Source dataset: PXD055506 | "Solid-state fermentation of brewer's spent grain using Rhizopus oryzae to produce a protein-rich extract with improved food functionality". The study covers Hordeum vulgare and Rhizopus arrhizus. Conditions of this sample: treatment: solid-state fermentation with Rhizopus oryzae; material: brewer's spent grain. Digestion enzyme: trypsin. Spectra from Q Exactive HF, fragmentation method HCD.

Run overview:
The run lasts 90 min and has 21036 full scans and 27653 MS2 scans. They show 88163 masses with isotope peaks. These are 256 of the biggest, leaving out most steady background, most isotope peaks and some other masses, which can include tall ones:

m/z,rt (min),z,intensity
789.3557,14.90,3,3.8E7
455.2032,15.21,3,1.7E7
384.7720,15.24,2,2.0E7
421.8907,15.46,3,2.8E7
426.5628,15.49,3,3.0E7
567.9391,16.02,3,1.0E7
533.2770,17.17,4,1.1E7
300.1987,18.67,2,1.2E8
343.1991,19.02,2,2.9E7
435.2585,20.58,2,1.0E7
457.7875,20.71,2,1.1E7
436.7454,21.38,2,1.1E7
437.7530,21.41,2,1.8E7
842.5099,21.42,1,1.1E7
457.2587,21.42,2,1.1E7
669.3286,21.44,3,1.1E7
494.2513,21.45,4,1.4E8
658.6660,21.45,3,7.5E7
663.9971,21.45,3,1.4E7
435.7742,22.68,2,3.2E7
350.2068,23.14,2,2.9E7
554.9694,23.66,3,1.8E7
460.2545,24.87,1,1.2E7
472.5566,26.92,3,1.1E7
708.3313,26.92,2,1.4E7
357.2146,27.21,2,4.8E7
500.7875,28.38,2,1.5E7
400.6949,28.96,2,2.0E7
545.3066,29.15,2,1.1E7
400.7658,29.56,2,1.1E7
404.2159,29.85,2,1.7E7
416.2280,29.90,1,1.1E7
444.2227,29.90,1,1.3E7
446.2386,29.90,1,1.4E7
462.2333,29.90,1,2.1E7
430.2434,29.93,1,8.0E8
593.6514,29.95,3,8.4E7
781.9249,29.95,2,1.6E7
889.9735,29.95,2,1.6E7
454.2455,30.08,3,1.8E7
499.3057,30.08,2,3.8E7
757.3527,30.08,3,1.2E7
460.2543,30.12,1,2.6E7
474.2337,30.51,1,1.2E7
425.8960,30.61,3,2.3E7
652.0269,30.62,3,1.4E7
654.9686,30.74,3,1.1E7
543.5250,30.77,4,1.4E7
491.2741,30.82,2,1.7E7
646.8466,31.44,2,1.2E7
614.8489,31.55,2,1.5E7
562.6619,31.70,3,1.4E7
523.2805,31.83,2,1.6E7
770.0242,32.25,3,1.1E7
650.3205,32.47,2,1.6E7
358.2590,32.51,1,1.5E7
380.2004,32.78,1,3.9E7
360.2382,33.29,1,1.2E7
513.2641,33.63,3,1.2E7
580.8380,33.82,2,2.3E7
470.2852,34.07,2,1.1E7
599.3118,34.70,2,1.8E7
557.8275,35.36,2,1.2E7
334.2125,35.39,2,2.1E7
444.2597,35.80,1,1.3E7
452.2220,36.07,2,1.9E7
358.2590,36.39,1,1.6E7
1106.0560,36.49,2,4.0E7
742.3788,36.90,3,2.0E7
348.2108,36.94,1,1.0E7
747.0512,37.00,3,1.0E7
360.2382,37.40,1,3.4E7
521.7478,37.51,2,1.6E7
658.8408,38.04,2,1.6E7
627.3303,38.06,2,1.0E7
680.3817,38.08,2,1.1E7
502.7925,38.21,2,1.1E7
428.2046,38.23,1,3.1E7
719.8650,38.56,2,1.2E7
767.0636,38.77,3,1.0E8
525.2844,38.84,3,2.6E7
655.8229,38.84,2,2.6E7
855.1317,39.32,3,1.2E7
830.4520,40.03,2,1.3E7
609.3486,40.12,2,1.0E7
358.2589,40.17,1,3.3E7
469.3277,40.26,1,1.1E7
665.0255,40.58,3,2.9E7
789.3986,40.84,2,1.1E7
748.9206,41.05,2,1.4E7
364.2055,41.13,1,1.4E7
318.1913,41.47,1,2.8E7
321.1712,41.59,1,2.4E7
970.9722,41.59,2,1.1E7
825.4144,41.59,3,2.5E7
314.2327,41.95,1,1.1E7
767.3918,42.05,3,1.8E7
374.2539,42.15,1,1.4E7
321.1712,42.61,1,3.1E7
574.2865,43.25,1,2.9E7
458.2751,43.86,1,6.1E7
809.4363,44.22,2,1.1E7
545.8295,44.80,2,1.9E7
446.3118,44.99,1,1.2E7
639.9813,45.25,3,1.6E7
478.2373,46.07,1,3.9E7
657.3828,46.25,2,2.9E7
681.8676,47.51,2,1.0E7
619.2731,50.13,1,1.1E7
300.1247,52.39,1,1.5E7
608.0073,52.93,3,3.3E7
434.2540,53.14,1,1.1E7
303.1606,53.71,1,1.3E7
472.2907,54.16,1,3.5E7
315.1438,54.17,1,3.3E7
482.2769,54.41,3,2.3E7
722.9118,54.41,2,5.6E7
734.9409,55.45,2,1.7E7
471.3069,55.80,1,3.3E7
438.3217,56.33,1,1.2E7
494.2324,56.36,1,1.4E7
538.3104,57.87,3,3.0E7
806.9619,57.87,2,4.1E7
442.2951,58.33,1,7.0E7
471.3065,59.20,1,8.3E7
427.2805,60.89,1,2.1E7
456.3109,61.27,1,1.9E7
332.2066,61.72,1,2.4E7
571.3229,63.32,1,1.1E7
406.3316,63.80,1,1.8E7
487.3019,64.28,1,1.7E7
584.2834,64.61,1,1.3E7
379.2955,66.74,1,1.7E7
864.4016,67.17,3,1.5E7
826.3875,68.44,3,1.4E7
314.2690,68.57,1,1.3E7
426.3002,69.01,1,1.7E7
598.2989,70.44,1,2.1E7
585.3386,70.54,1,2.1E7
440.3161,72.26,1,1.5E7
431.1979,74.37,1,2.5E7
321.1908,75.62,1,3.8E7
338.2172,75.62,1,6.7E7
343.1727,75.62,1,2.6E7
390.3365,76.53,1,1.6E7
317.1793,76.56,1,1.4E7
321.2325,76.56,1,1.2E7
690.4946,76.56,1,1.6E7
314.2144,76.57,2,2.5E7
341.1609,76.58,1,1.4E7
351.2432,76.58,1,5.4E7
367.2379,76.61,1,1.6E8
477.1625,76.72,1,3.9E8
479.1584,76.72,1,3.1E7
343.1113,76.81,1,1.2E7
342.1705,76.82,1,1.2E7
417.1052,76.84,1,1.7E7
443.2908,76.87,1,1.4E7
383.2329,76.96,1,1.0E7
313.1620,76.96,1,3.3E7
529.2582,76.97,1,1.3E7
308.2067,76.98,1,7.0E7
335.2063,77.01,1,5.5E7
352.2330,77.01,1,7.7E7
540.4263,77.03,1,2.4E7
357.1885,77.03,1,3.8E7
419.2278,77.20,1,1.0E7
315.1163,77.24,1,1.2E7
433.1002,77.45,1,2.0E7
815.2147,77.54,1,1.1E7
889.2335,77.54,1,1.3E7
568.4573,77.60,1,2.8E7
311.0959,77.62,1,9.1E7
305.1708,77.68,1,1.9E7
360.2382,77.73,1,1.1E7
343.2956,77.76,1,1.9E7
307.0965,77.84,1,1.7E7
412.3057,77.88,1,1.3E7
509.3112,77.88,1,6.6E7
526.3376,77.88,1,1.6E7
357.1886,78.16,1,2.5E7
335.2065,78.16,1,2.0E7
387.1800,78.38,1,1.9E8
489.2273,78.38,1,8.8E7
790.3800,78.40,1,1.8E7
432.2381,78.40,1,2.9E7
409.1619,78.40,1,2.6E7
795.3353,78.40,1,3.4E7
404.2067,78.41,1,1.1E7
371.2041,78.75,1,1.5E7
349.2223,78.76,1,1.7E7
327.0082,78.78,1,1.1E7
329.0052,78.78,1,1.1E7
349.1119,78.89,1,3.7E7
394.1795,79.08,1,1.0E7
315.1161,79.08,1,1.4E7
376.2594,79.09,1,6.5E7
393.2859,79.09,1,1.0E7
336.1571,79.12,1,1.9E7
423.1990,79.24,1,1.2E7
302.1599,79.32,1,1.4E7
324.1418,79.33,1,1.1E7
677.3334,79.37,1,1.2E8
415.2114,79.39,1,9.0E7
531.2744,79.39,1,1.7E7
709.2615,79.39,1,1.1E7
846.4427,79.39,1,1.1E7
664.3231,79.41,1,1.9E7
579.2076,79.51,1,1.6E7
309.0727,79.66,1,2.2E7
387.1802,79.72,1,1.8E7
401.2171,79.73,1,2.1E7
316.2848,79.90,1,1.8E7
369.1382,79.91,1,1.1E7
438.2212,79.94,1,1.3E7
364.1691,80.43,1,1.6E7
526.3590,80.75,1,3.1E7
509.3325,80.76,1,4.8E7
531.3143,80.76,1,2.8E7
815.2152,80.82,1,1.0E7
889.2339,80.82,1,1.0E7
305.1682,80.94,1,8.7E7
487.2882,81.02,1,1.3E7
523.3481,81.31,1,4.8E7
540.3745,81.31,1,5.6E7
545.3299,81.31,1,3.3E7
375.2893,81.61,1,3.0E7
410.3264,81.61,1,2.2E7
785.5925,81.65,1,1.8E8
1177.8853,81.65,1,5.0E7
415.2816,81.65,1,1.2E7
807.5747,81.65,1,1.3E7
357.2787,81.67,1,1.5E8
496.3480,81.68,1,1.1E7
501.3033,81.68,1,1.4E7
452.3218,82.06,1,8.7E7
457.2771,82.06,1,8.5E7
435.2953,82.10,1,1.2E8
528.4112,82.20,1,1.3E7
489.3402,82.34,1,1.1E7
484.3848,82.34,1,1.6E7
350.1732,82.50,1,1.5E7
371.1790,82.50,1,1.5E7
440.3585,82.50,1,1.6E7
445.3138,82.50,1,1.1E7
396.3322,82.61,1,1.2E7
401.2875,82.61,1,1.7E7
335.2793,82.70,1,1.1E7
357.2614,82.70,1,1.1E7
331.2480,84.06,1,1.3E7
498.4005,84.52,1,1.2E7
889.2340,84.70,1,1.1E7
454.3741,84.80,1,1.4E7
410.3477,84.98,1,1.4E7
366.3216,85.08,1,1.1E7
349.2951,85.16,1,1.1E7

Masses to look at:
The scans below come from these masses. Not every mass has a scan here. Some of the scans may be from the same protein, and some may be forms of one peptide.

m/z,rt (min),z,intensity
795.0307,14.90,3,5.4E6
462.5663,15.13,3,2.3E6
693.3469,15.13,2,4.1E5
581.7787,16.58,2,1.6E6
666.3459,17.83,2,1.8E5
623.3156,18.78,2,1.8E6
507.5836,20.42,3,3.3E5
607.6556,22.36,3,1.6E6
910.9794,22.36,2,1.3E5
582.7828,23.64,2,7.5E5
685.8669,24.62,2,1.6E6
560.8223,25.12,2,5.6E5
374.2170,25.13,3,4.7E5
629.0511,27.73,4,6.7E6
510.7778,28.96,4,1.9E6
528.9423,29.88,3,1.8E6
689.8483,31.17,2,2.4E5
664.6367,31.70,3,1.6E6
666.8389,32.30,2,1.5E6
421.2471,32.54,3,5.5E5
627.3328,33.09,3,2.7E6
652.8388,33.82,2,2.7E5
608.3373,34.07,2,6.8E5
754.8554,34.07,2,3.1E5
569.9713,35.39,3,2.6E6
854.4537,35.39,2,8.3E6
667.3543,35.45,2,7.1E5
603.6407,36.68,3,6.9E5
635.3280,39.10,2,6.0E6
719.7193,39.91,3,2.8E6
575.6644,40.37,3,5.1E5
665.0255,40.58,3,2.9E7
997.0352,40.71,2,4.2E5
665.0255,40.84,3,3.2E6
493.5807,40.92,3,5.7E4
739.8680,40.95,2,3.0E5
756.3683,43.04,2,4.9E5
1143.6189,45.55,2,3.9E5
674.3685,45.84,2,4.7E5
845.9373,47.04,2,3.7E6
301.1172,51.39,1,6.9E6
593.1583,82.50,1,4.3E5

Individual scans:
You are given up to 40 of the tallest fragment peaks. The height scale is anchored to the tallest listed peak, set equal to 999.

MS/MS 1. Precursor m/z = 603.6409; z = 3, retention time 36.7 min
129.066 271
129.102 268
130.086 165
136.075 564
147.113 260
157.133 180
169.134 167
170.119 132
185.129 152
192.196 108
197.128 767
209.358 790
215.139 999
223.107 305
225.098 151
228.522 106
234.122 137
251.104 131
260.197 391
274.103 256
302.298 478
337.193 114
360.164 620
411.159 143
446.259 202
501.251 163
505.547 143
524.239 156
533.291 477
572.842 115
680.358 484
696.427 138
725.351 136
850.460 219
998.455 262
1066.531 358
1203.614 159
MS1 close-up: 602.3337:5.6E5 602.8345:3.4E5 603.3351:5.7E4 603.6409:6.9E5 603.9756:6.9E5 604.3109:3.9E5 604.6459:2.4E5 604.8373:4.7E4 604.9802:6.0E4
Sequences that fit:
  EISYIHSEGIFSGELK, 0.99
Peak labels: 129.102 (y1-H2O); 130.086 (y1-NH3); 136.075 (imm(Y)); 147.113 (y1); 215.139 (a2); 225.098 (int HS); 260.197 (y2); 274.103 (int SEG); 411.159 (int HSEG); 446.259 (y4); 533.291 (y5); 680.358 (y6); 725.351 (b6-H2O); 850.460 (y8); 998.455 (b9-H2O); 1066.531 (y10); 1203.614 (y11)

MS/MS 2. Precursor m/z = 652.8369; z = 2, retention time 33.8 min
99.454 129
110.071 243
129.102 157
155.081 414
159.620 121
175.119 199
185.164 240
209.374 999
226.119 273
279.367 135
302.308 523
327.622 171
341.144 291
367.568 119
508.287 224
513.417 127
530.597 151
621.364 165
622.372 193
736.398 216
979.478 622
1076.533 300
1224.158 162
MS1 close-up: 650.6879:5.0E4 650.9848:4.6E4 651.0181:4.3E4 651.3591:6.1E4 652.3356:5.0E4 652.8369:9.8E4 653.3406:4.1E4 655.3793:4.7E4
Sequences that fit:
  GGLPGADDLYVAR via the M+1 peak, 0.99
Peak labels: 175.119 (y1); 226.119 (int PGA); 341.144 (int PGAD); 508.287 (y4); 621.364 (y5); 622.372 (y5 M+1); 736.398 (y6); 979.478 (y9); 1076.533 (y10)

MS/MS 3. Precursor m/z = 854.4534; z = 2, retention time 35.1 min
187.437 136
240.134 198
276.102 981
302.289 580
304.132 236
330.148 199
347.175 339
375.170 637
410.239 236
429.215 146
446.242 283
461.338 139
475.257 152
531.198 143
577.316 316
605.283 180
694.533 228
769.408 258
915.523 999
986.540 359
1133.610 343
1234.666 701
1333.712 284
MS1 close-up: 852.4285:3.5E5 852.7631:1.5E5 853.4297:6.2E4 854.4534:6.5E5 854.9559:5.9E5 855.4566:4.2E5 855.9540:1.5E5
Sequences that fit:
  AGM[Oxidation]VVTFAPAAVTTEVK, 0.90
Peak labels: 240.134 (int APA); 276.102 (b3); 304.132 (int GM[Oxidation]V); 347.175 (a4); 375.170 (b4); 410.239 (b5-CH4SO); 577.316 (y5); 915.523 (y9); 986.540 (y10); 1133.610 (y11); 1234.666 (y12); 1333.712 (y13)

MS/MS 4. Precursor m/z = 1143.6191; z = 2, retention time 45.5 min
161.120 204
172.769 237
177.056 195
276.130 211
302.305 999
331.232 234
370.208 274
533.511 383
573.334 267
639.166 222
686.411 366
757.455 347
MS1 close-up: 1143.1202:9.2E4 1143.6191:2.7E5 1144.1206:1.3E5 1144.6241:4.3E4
Sequences that fit:
  LQGAFQANDLTQQIALQNALK via the M+1 peak, 0.90
Peak labels: 331.232 (y3); 370.208 (b4); 573.334 (y5); 686.411 (y6); 757.455 (y7)

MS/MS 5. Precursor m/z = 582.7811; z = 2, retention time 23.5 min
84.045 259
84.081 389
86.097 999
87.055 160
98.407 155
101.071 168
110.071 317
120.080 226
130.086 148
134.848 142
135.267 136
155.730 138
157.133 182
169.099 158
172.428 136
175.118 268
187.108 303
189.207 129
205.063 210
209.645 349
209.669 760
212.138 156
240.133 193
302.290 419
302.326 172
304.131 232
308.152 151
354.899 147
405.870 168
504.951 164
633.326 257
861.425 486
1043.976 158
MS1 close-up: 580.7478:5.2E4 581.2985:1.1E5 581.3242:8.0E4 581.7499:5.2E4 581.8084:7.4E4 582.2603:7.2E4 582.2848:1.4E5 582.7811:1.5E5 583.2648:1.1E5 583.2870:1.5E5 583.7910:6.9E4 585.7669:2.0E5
Sequences that fit:
  M[Oxidation]GVDLTVEER, 0.90
Peak labels: 84.045 (imm(E-H2O)); 86.097 (imm(L/I)); 175.118 (y1); 205.063 (b2); 240.133 (b3-CH4SO); 304.131 (b3); 861.425 (y7)

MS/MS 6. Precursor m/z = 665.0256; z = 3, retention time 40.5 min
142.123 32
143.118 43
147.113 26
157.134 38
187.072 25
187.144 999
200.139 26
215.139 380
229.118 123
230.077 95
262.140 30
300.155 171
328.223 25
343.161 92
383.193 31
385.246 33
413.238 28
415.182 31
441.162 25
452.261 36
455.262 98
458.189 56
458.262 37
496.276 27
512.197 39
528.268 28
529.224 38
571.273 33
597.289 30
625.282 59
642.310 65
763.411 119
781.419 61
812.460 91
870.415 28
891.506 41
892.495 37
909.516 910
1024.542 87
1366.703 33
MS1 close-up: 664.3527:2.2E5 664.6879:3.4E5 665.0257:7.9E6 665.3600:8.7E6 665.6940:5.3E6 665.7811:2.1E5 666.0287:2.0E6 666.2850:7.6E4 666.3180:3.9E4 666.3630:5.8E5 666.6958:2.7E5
Sequences that fit:
  TLLDAIDNIDPPTRPVDK, 0.99
Peak labels: 147.113 (y1); 187.072 (int DA); 187.144 (a2); 215.139 (b2); 229.118 (int LD); 230.077 (int DN); 262.140 (y2); 300.155 (int LDA); 328.223 (b3); 343.161 (int IDN); 413.238 (int LLDA); 415.182 (int DAID); 452.261 (int PPTR); 455.262 (y8^2); 458.189 (int DNID); 458.262 (y4); 496.276 (b5-H2O); 812.460 (y7); 891.506 (y8-H2O); 892.495 (y8-NH3); 909.516 (y8); 1024.542 (y9); 1366.703 (y12)

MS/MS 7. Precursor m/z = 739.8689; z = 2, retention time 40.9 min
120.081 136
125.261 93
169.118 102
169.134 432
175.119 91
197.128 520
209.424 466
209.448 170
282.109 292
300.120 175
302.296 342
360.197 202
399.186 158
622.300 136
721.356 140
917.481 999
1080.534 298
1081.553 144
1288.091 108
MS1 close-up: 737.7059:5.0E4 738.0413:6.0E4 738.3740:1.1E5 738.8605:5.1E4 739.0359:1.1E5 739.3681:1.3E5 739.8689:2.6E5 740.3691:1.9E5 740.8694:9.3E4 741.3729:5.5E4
Sequences that fit:
  DSPVYPVVFDANR, 0.99
Peak labels: 120.081 (imm(F)); 169.134 (int PV-CO); 175.119 (y1); 197.128 (int PV); 282.109 (b3-H2O); 300.120 (b3); 360.197 (y3); 399.186 (b4); 622.300 (y5); 721.356 (y6); 917.481 (y8); 1080.534 (y9)

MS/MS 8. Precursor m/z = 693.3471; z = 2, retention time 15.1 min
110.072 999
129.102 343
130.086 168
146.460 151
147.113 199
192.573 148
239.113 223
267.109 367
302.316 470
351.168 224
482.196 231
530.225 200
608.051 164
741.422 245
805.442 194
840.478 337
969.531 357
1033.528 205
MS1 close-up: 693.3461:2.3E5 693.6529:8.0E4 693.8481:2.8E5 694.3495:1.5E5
Sequences that fit:
  NTHEVAAAIQGM[Oxidation]K, 0.90
Peak labels: 110.072 (imm(H)); 129.102 (y1-H2O); 130.086 (y1-NH3); 147.113 (y1); 351.168 (y3); 482.196 (b4); 741.422 (y8-CH4SO); 969.531 (y10-CH4SO); 1033.528 (y10)

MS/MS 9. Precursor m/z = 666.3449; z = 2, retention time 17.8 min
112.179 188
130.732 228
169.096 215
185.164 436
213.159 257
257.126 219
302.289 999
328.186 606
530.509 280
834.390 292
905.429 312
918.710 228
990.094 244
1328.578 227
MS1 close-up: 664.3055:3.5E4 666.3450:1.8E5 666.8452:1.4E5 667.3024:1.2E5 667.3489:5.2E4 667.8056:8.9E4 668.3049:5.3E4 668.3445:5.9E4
Sequences that fit:
  VLDVAGGSTENAAK, 0.90
Peak labels: 185.164 (a2); 213.159 (b2); 257.126 (int NAA); 328.186 (b3); 834.390 (y9); 905.429 (y10)

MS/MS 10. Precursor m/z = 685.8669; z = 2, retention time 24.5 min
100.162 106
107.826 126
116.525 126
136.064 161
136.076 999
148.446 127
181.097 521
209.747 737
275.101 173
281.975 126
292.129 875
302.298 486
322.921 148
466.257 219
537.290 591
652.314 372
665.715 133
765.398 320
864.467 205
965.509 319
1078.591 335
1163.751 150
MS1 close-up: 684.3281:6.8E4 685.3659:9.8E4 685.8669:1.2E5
Sequences that fit:
  YQITVIDAPGHR via the M+1 peak, 0.99
Peak labels: 136.076 (imm(Y)); 275.101 (b2-NH3); 292.129 (b2); 466.257 (y4); 537.290 (y5); 652.314 (y6); 765.398 (y7); 864.467 (y8); 965.509 (y9); 1078.591 (y10)

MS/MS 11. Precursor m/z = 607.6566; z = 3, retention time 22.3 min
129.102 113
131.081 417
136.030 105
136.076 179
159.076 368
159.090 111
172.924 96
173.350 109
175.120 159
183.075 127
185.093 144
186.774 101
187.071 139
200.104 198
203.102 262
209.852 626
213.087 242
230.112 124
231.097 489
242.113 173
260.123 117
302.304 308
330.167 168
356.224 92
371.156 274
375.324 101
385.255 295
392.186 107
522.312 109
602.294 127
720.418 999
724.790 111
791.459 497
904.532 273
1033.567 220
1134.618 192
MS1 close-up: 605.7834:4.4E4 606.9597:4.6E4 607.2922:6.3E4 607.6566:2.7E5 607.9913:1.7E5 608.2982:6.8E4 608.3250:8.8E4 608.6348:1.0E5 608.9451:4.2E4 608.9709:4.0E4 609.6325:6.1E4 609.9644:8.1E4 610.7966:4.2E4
Sequences that fit:
  SATEVAQTELAPTHPIR, 0.99
Peak labels: 131.081 (a2); 159.076 (b2); 175.120 (y1); 200.104 (int AQ); 203.102 (int TE-CO); 213.087 (int TE-H2O); 230.112 (int QT); 231.097 (int TE); 242.113 (b3-H2O); 260.123 (b3); 330.167 (int TEV); 371.156 (b4-H2O); 385.255 (y3); 522.312 (y4); 720.418 (y6); 791.459 (y7); 904.532 (y8); 1033.567 (y9); 1134.618 (y10)

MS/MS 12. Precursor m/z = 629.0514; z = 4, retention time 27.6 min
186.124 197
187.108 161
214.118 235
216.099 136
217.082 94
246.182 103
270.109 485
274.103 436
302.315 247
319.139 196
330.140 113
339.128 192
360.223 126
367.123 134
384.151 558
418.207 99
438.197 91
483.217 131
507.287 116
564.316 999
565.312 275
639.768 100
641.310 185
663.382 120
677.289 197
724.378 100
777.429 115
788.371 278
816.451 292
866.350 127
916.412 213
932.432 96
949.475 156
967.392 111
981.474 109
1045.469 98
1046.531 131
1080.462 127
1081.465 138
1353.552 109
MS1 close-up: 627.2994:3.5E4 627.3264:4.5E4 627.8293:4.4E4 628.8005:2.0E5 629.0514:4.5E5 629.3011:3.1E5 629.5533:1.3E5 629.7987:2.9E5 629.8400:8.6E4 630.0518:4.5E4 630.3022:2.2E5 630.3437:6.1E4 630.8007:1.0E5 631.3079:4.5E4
Sequences that fit:
  SVEM[Oxidation]HHETLSEGLPGDNVGFNVK via the M+1 peak, 0.98
Peak labels: 187.108 (b2); 246.182 (y2); 270.109 (int PGD); 274.103 (int SEG); 319.139 (int GFN); 360.223 (y3); 384.151 (int PGDN); 418.207 (int NVGF); 483.217 (int PGDNV); 507.287 (y4); 564.316 (y5); 639.768 (b11-H2O^2); 663.382 (y6); 677.289 (b12^2); 777.429 (y7); 866.350 (b7); 916.412 (b17-H2O^2); 932.432 (y9-NH3); 949.475 (y9); 967.392 (b8); 1046.531 (y10); 1080.462 (b9); 1081.465 (b9 M+1); 1353.552 (b12)

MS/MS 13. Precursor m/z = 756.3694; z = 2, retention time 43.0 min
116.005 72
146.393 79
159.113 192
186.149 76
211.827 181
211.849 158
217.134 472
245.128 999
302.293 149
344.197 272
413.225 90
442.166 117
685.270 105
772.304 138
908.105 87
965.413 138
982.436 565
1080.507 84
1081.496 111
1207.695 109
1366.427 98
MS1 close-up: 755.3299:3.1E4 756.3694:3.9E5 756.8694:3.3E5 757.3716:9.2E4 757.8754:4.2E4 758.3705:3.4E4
Sequences that fit:
  SVPFVPISGWHGDN, 0.90
Peak labels: 159.113 (a2); 344.197 (int VPF); 413.225 (b4-H2O); 442.166 (y4); 685.270 (y6); 772.304 (y7); 965.413 (y9-NH3); 982.436 (y9); 1081.496 (y10)

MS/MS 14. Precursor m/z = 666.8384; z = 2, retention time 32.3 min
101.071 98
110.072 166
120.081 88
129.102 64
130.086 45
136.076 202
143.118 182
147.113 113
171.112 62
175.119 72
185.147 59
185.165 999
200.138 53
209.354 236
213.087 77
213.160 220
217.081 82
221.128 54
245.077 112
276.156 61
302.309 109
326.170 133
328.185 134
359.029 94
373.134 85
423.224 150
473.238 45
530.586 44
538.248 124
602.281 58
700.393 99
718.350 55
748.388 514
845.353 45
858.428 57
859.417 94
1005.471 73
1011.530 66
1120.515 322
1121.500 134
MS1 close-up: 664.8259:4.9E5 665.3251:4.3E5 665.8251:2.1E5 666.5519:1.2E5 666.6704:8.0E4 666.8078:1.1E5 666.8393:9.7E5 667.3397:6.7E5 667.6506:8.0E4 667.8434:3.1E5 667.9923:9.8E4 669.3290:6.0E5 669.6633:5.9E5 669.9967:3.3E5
Sequences that fit:
  LVDEQPLDFEK, 0.99
Peak labels: 101.071 (imm(Q)); 120.081 (imm(F)); 129.102 (y1-H2O); 130.086 (y1-NH3); 147.113 (y1); 185.165 (a2); 213.160 (b2); 217.081 (int DE-CO); 245.077 (int DE); 276.156 (y2); 326.170 (y5^2); 328.185 (b3); 373.134 (int DEQ); 423.224 (y3); 473.238 (int PLDF); 538.248 (y4); 602.281 (int PLDFE); 748.388 (y6); 858.428 (y7-H2O); 859.417 (y7-NH3); 1120.515 (y9)

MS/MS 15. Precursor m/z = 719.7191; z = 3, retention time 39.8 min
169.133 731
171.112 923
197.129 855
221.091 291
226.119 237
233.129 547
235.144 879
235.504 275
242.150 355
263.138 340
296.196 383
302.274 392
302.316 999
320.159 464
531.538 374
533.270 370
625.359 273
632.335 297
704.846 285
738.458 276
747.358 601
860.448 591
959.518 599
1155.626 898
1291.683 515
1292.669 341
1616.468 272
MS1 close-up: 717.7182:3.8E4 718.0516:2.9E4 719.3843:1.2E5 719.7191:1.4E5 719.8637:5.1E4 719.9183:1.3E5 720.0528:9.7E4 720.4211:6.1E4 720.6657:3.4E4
Sequences that fit:
  VYGALTPYPNENVLIDHIK via the M+1 peak, 0.90
Peak labels: 235.144 (a2); 242.150 (int GAL); 263.138 (b2); 320.159 (b3); 625.359 (y5); 738.458 (y6); 1291.683 (y11)

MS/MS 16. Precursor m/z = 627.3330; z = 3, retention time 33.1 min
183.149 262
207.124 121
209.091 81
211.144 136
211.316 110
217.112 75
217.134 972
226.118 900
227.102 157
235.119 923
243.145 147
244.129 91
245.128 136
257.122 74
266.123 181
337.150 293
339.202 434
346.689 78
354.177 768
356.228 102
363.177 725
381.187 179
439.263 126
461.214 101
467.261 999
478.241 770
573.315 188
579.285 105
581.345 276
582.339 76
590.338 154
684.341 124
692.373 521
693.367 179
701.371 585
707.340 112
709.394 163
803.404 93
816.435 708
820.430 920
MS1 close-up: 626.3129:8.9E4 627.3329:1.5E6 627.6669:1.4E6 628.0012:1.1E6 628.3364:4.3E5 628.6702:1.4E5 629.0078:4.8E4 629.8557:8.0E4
Sequences that fit: unidentified

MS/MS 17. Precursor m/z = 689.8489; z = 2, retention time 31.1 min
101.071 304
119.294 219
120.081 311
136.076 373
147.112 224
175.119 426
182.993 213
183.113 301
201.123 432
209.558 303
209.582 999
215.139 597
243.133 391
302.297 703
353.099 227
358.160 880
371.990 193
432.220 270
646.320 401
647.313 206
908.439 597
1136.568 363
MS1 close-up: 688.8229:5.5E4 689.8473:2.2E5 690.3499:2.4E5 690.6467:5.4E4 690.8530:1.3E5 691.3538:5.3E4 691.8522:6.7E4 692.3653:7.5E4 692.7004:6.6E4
Sequences that fit:
  LEDIYVVDQER, 0.99
Peak labels: 101.071 (imm(Q)); 136.076 (imm(Y)); 175.119 (y1); 215.139 (a2); 243.133 (b2); 358.160 (b3); 432.220 (y3); 646.320 (y5); 908.439 (y7); 1136.568 (y9)

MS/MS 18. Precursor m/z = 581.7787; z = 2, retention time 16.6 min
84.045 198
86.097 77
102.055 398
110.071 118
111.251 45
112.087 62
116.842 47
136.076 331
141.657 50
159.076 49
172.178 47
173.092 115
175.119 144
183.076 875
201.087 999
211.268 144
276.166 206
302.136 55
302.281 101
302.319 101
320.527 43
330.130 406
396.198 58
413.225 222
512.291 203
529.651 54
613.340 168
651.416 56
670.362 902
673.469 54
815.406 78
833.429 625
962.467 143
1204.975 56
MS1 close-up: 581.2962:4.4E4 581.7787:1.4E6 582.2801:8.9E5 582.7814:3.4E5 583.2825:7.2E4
Sequences that fit:
  [Acetyl]-SAEYGTVHTR, 0.99
Peak labels: 84.045 (imm(E-H2O)); 102.055 (a1); 110.071 (imm(H)); 112.087 (imm(R-NH3)); 136.076 (imm(Y)); 159.076 (int GT); 173.092 (a2); 175.119 (y1); 183.076 (b2-H2O); 201.087 (b2); 276.166 (y2); 302.136 (a3); 330.130 (b3); 396.198 (y3-NH3); 413.225 (y3); 512.291 (y4); 613.340 (y5); 670.362 (y6); 833.429 (y7); 962.467 (y8)

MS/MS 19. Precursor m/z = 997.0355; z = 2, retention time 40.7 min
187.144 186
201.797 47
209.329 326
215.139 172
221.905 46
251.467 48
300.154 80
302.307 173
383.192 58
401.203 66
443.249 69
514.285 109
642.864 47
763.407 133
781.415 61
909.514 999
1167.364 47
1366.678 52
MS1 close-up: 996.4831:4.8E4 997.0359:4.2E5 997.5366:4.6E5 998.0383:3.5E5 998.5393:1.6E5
Sequences that fit:
  TLLDAIDNIDPPTRPVDK, 0.90
Peak labels: 187.144 (a2); 215.139 (b2); 300.154 (int LDA); 443.249 (b4); 514.285 (b5); 909.514 (y8)

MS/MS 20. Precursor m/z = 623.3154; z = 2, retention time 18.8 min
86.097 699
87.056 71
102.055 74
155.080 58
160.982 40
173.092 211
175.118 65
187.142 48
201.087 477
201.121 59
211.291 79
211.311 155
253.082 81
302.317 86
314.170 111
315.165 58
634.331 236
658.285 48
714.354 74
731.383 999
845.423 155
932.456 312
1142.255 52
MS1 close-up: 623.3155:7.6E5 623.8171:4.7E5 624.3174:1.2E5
Sequences that fit:
  AEISNPPAYGAR, 0.99
Peak labels: 86.097 (imm(L/I)); 87.056 (imm(N)); 102.055 (imm(E)); 173.092 (a2); 175.118 (y1); 201.087 (b2); 201.121 (int IS); 314.170 (b3); 315.165 (int ISN); 634.331 (y6); 714.354 (y7-NH3); 731.383 (y7); 845.423 (y8); 932.456 (y9)

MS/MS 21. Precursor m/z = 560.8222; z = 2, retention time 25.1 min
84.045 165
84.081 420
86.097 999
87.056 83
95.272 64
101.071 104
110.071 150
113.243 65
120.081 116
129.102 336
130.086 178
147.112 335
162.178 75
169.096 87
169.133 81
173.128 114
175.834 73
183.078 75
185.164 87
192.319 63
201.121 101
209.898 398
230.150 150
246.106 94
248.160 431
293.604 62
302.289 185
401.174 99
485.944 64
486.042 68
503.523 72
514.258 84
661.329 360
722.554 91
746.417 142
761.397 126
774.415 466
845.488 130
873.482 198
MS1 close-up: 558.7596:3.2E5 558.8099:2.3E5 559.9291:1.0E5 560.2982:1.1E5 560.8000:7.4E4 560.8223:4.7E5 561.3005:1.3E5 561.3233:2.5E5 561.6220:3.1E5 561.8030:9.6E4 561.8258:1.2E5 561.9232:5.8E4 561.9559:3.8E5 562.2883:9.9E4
Sequences that fit:
  REDLFIVTK, 0.99
Peak labels: 84.045 (imm(E-H2O)); 84.081 (imm(K-NH3)); 86.097 (imm(L/I)); 120.081 (imm(F)); 129.102 (y1-H2O); 130.086 (y1-NH3); 147.112 (y1); 173.128 (int VT-CO); 201.121 (int VT); 230.150 (y2-H2O); 248.160 (y2); 401.174 (b3); 514.258 (b4); 661.329 (b5); 746.417 (a6); 774.415 (b6); 845.488 (a7); 873.482 (b7)

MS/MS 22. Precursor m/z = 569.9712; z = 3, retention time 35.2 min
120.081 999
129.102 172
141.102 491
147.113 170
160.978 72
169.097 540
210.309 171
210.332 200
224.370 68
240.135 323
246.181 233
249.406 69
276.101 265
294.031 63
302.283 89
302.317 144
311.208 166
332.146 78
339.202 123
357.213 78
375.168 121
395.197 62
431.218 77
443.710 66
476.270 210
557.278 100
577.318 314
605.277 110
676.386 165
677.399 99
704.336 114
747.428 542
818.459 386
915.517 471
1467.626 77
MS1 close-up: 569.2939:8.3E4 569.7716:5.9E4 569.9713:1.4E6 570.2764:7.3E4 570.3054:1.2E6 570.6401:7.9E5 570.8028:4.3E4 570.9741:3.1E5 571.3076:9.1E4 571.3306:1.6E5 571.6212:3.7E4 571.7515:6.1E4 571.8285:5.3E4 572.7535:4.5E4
Same neutral mass as scan 3, in a different charge state and at about the same time. Shared peaks include scan 3's b3, b4, y5 and y9.
Sequences that fit:
  AGM[Oxidation]VVTFAPAAVTTEVK, 0.99
Peak labels: 120.081 (imm(F)); 129.102 (y1-H2O); 141.102 (int AP-CO); 147.113 (y1); 169.097 (int AP); 240.135 (int APA); 246.181 (y2); 276.101 (b3); 332.146 (int TTE); 339.202 (int PAAV); 357.213 (y3-H2O); 375.168 (b4); 476.270 (y4); 557.278 (b6-H2O); 577.318 (y5); 676.386 (y6); 704.336 (b7-H2O); 747.428 (y7); 818.459 (y8); 915.517 (y9)

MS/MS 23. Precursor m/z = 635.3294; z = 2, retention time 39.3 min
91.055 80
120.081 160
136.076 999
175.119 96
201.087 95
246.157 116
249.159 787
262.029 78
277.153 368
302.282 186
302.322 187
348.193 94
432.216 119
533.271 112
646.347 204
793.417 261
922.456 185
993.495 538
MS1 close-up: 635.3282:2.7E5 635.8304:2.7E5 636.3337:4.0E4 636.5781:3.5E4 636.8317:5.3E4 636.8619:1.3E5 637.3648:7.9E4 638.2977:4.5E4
Sequences that fit:
  YLAEFLTGEAR, 0.99
Peak labels: 120.081 (imm(F)); 136.076 (imm(Y)); 175.119 (y1); 201.087 (int AE); 246.157 (y2); 249.159 (a2); 277.153 (b2); 348.193 (b3); 432.216 (y4); 533.271 (y5); 646.347 (y6); 793.417 (y7); 922.456 (y8); 993.495 (y9)

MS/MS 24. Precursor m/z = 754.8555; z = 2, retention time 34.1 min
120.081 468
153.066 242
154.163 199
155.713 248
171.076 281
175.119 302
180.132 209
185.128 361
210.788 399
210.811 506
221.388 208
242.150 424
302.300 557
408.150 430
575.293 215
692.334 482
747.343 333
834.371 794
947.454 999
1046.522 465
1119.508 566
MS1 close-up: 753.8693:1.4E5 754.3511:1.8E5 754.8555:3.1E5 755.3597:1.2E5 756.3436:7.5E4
Sequences that fit:
  ESGSTVLSGDDVWR via the M+1 peak, 0.90
Peak labels: 175.119 (y1); 575.293 (y4); 747.343 (y6); 834.371 (y7); 947.454 (y8); 1046.522 (y9)

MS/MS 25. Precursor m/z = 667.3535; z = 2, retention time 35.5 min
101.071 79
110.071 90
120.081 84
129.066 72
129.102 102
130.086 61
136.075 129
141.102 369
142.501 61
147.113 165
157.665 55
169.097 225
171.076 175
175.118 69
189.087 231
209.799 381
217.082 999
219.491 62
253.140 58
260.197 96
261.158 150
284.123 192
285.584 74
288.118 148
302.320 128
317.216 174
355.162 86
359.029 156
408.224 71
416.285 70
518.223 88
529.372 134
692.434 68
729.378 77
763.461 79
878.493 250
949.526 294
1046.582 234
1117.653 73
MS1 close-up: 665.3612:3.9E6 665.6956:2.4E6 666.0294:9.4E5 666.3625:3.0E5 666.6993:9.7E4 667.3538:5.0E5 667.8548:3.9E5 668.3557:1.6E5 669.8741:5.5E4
Sequences that fit:
  TDAPADAYIVGLK, 0.99
Peak labels: 129.102 (y1-H2O); 130.086 (y1-NH3); 136.075 (imm(Y)); 141.102 (int AP-CO); 147.113 (y1); 169.097 (int AP); 189.087 (a2); 217.082 (b2); 260.197 (y2); 284.123 (int DAP); 288.118 (b3); 317.216 (y3); 355.162 (int DAPA); 416.285 (y4); 518.223 (int PADAY); 529.372 (y5); 692.434 (y6); 763.461 (y7); 878.493 (y8); 949.526 (y9); 1046.582 (y10)

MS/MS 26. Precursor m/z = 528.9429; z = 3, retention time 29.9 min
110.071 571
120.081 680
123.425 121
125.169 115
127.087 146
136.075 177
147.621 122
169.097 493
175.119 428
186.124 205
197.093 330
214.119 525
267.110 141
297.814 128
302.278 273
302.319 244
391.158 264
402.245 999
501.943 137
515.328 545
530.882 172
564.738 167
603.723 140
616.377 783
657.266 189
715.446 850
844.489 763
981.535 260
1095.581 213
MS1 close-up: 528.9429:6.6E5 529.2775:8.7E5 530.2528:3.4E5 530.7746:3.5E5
Sequences that fit:
  VNFENHEVTLGGLR, 0.99
Peak labels: 110.071 (imm(H)); 120.081 (imm(F)); 175.119 (y1); 186.124 (a2); 197.093 (b2-NH3); 214.119 (b2); 267.110 (int HE); 391.158 (int NFE); 402.245 (y4); 515.328 (y5); 616.377 (y6); 715.446 (y7); 844.489 (y8); 1095.581 (y10)

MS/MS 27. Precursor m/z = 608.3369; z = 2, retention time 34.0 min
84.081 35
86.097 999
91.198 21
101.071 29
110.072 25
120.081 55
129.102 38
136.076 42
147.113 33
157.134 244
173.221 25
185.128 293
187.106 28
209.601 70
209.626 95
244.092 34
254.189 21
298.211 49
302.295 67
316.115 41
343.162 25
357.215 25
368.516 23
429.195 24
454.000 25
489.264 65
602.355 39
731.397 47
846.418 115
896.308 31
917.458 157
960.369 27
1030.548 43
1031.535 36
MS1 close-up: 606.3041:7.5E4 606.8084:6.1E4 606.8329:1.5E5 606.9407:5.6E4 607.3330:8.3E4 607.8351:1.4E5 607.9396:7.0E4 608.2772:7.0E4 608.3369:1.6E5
Sequences that fit:
  LAIADEIDQVK via the M+1 peak, 0.99
Peak labels: 84.081 (imm(K-NH3)); 86.097 (imm(L/I)); 101.071 (imm(Q)); 129.102 (y1-H2O); 147.113 (y1); 157.134 (a2); 185.128 (b2); 244.092 (int DQ); 298.211 (b3); 316.115 (int ADE); 343.162 (int DQV); 357.215 (y3-NH3); 429.195 (int IADE); 489.264 (y4); 602.355 (y5); 731.397 (y6); 846.418 (y7); 917.458 (y8); 1030.548 (y9)

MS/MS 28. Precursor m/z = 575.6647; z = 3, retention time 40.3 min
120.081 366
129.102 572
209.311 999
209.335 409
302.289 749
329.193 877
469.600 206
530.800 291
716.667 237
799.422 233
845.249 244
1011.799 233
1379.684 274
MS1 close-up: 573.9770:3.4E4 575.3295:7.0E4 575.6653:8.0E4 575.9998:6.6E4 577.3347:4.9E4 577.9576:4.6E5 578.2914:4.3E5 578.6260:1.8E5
Sequences that fit:
  KIPPFITQELIDGPR via the M+1 peak, 0.60
Peak labels: 120.081 (imm(F)); 329.193 (y3); 799.422 (y7)

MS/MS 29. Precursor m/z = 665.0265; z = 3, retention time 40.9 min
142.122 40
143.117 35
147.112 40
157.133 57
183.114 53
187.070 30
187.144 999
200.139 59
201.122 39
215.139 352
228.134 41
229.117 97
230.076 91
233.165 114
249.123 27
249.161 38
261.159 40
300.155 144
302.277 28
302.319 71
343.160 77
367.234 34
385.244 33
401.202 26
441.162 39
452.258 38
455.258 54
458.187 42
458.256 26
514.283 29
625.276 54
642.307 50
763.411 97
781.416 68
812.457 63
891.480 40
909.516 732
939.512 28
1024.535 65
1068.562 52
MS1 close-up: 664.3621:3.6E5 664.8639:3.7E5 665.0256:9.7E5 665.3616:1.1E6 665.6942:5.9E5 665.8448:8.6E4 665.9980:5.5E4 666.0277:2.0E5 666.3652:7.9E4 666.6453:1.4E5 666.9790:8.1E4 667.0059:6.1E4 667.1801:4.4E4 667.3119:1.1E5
Same neutral mass as scan 19, in a different charge state and at about the same time. The peaks in common include that scan's b2, b5 and y8.
Sequences that fit:
  TLLDAIDNIDPPTRPVDK, 0.90
Peak labels: 147.112 (y1); 187.070 (int DA); 187.144 (a2); 200.139 (int NI-CO); 201.122 (int LD-CO); 215.139 (b2); 228.134 (int NI); 229.117 (int LD); 230.076 (int DN); 300.155 (int LDA); 343.160 (int IDN); 452.258 (int PPTR); 455.258 (y8^2); 458.187 (int DNID); 458.256 (y4); 514.283 (b5); 812.457 (y7); 909.516 (y8); 1024.535 (y9)

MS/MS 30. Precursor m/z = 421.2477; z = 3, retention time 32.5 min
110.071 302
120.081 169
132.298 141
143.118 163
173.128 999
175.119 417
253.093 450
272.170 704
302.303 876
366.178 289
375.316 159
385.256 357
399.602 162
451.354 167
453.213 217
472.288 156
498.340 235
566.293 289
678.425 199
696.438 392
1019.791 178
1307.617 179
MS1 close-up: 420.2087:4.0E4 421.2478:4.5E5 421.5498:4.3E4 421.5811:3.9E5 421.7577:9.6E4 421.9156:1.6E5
Sequences that fit:
  SIDHLPTLLPR, 0.99
Peak labels: 110.071 (imm(H)); 173.128 (a2); 175.119 (y1); 253.093 (int DH); 272.170 (y2); 366.178 (int IDH); 385.256 (y3); 453.213 (b4); 498.340 (y4); 566.293 (b5); 678.425 (y6-H2O); 696.438 (y6)

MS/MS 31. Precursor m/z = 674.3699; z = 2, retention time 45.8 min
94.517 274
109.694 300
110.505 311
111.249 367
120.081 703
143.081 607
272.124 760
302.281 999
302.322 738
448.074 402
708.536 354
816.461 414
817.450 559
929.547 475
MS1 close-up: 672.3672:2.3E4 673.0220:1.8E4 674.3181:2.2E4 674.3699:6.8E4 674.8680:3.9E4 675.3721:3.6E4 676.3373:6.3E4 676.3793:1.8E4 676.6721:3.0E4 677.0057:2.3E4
Sequences that fit:
  AAEFIAQLISER, 0.90
Peak labels: 120.081 (imm(F)); 143.081 (b2); 272.124 (b3); 816.461 (y7); 929.547 (y8)

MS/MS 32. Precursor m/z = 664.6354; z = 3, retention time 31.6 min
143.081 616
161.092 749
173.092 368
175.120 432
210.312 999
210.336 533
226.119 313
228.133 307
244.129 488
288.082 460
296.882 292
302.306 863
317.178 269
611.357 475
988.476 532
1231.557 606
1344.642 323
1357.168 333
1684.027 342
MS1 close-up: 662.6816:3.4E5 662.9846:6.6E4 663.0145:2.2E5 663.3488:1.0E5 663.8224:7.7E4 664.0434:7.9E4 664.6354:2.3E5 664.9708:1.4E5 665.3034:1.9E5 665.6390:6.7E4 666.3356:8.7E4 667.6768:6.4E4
Sequences that fit: unknown

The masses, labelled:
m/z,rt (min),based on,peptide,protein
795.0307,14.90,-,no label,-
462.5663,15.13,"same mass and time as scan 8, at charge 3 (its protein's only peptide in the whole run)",NTHEVAAAIQGM[Oxidation]K,60S ribosomal protein L17 (A0A9P6YIR9) (rests on one peptide)
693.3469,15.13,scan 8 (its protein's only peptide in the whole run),NTHEVAAAIQGM[Oxidation]K,60S ribosomal protein L17 (A0A9P6YIR9) (rests on one peptide)
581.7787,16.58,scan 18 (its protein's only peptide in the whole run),[Acetyl]-SAEYGTVHTR,TM2 domain-containing protein (A0A9P7BMR8) (rests on one peptide)
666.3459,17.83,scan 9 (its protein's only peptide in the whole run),VLDVAGGSTENAAK,Ricin B lectin domain-containing protein (A0A9P6X9X6) (rests on one peptide)
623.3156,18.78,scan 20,AEISNPPAYGAR,aspartate transaminase (A0A9P7CDJ8)
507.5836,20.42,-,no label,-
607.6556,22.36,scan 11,SATEVAQTELAPTHPIR,14-3-3 domain-containing protein (A0A9P7BQP3)
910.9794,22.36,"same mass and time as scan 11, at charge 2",SATEVAQTELAPTHPIR,14-3-3 domain-containing protein (A0A9P7BQP3)
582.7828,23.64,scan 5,M[Oxidation]GVDLTVEER,14-3-3 domain-containing protein (A0A9P7BQP3)
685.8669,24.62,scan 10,YQITVIDAPGHR via the M+1 peak,Elongation factor 1-alpha (A0A7D5PP02)
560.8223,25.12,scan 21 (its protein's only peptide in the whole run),REDLFIVTK,NADP-dependent oxidoreductase domain-containing protein (A0A9P6YND6) (rests on one peptide)
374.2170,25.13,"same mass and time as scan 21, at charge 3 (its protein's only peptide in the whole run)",REDLFIVTK,NADP-dependent oxidoreductase domain-containing protein (A0A9P6YND6) (rests on one peptide)
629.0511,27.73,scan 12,SVEM[Oxidation]HHETLSEGLPGDNVGFNVK via the M+1 peak,Elongation factor 1-alpha (A0A7D5PP02)
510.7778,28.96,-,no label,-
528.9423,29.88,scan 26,VNFENHEVTLGGLR,glutamine--fructose-6-phosphate transaminase (isomerizing) (A0A9P7BQE1)
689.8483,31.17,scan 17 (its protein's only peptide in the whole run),LEDIYVVDQER,LSM complex subunit LSm2 (A0A9P6XJ63) (rests on one peptide)
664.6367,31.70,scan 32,no label,-
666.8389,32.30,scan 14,LVDEQPLDFEK,glutamine--fructose-6-phosphate transaminase (isomerizing) (A0A9P7BQE1)
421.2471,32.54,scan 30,SIDHLPTLLPR,"Saccharopine dehydrogenase [NAD(+), L-lysine-forming] (A0A9P6YGR8)"
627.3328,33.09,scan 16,no label,-
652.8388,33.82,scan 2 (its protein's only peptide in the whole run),GGLPGADDLYVAR via the M+1 peak,Clathrin heavy chain (A0A9P7C8F6) (rests on one peptide)
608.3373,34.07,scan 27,LAIADEIDQVK via the M+1 peak,V-type proton ATPase subunit (A0A9P6XH63)
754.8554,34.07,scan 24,ESGSTVLSGDDVWR via the M+1 peak,ALA1
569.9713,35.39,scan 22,AGM[Oxidation]VVTFAPAAVTTEVK,Elongation factor 1-alpha (A0A7D5PP02)
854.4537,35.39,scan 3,AGM[Oxidation]VVTFAPAAVTTEVK,Elongation factor 1-alpha (A0A7D5PP02)
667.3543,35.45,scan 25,TDAPADAYIVGLK,"Saccharopine dehydrogenase [NAD(+), L-lysine-forming] (A0A9P6YGR8)"
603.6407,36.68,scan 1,EISYIHSEGIFSGELK,glutamine--fructose-6-phosphate transaminase (isomerizing) (A0A9P7BQE1)
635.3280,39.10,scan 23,YLAEFLTGEAR,14-3-3 domain-containing protein (A0A9P7BQP3)
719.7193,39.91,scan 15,VYGALTPYPNENVLIDHIK via the M+1 peak,"Saccharopine dehydrogenase [NAD(+), L-lysine-forming] (A0A9P6YGR8)"
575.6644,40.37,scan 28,KIPPFITQELIDGPR via the M+1 peak (uncertain),"Saccharopine dehydrogenase [NAD(+), L-lysine-forming] (A0A9P6YGR8), if the peptide is right"
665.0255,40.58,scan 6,TLLDAIDNIDPPTRPVDK,Elongation factor 1-alpha (A0A7D5PP02)
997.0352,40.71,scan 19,TLLDAIDNIDPPTRPVDK,Elongation factor 1-alpha (A0A7D5PP02)
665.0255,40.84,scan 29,TLLDAIDNIDPPTRPVDK,Elongation factor 1-alpha (A0A7D5PP02)
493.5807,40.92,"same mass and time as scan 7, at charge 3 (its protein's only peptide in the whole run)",DSPVYPVVFDANR,phenylalanine--tRNA ligase (A0A9P6Y2I9) (rests on one peptide)
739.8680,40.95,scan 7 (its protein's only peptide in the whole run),DSPVYPVVFDANR,phenylalanine--tRNA ligase (A0A9P6Y2I9) (rests on one peptide)
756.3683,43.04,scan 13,SVPFVPISGWHGDN,Elongation factor 1-alpha (A0A7D5PP02)
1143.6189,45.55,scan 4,LQGAFQANDLTQQIALQNALK via the M+1 peak,Superoxide dismutase (A0A9P7C8W1)
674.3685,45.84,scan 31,AAEFIAQLISER,Gelsolin-like domain-containing protein (A0A9P7BSN2)
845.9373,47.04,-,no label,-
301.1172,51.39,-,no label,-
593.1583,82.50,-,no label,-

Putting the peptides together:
- Scans 1, 14 and 26: 3 peptides of glutamine--fructose-6-phosphate transaminase (isomerizing) (G6F64_008030, A0A9P7BQE1). These scans cover residues 64-74, 349-362 and 567-582 of its 687 residues.
- Scans 3, 6, 10, 12, 13, 19, 22 and 29: 5 peptides of Elongation factor 1-alpha (A0A7D5PP02). These scans cover residues 75-86, 175-188, 215-232 and 262-301 of its 424 residues.
- Scans 5, 11 and 23: 3 peptides of 14-3-3 domain-containing protein (G6F51_001913, A0A9P7BQP3). These scans cover residues 24-33, 122-132 and 145-161 of its 245 residues.
- Scans 15, 25 and 30: 3 peptides of Saccharopine dehydrogenase [NAD(+), L-lysine-forming] (G6F51_004428, A0A9P6YGR8). These scans cover residues 66-78, 162-180 and 317-327 of its 370 residues. Scan 28 may belong here too.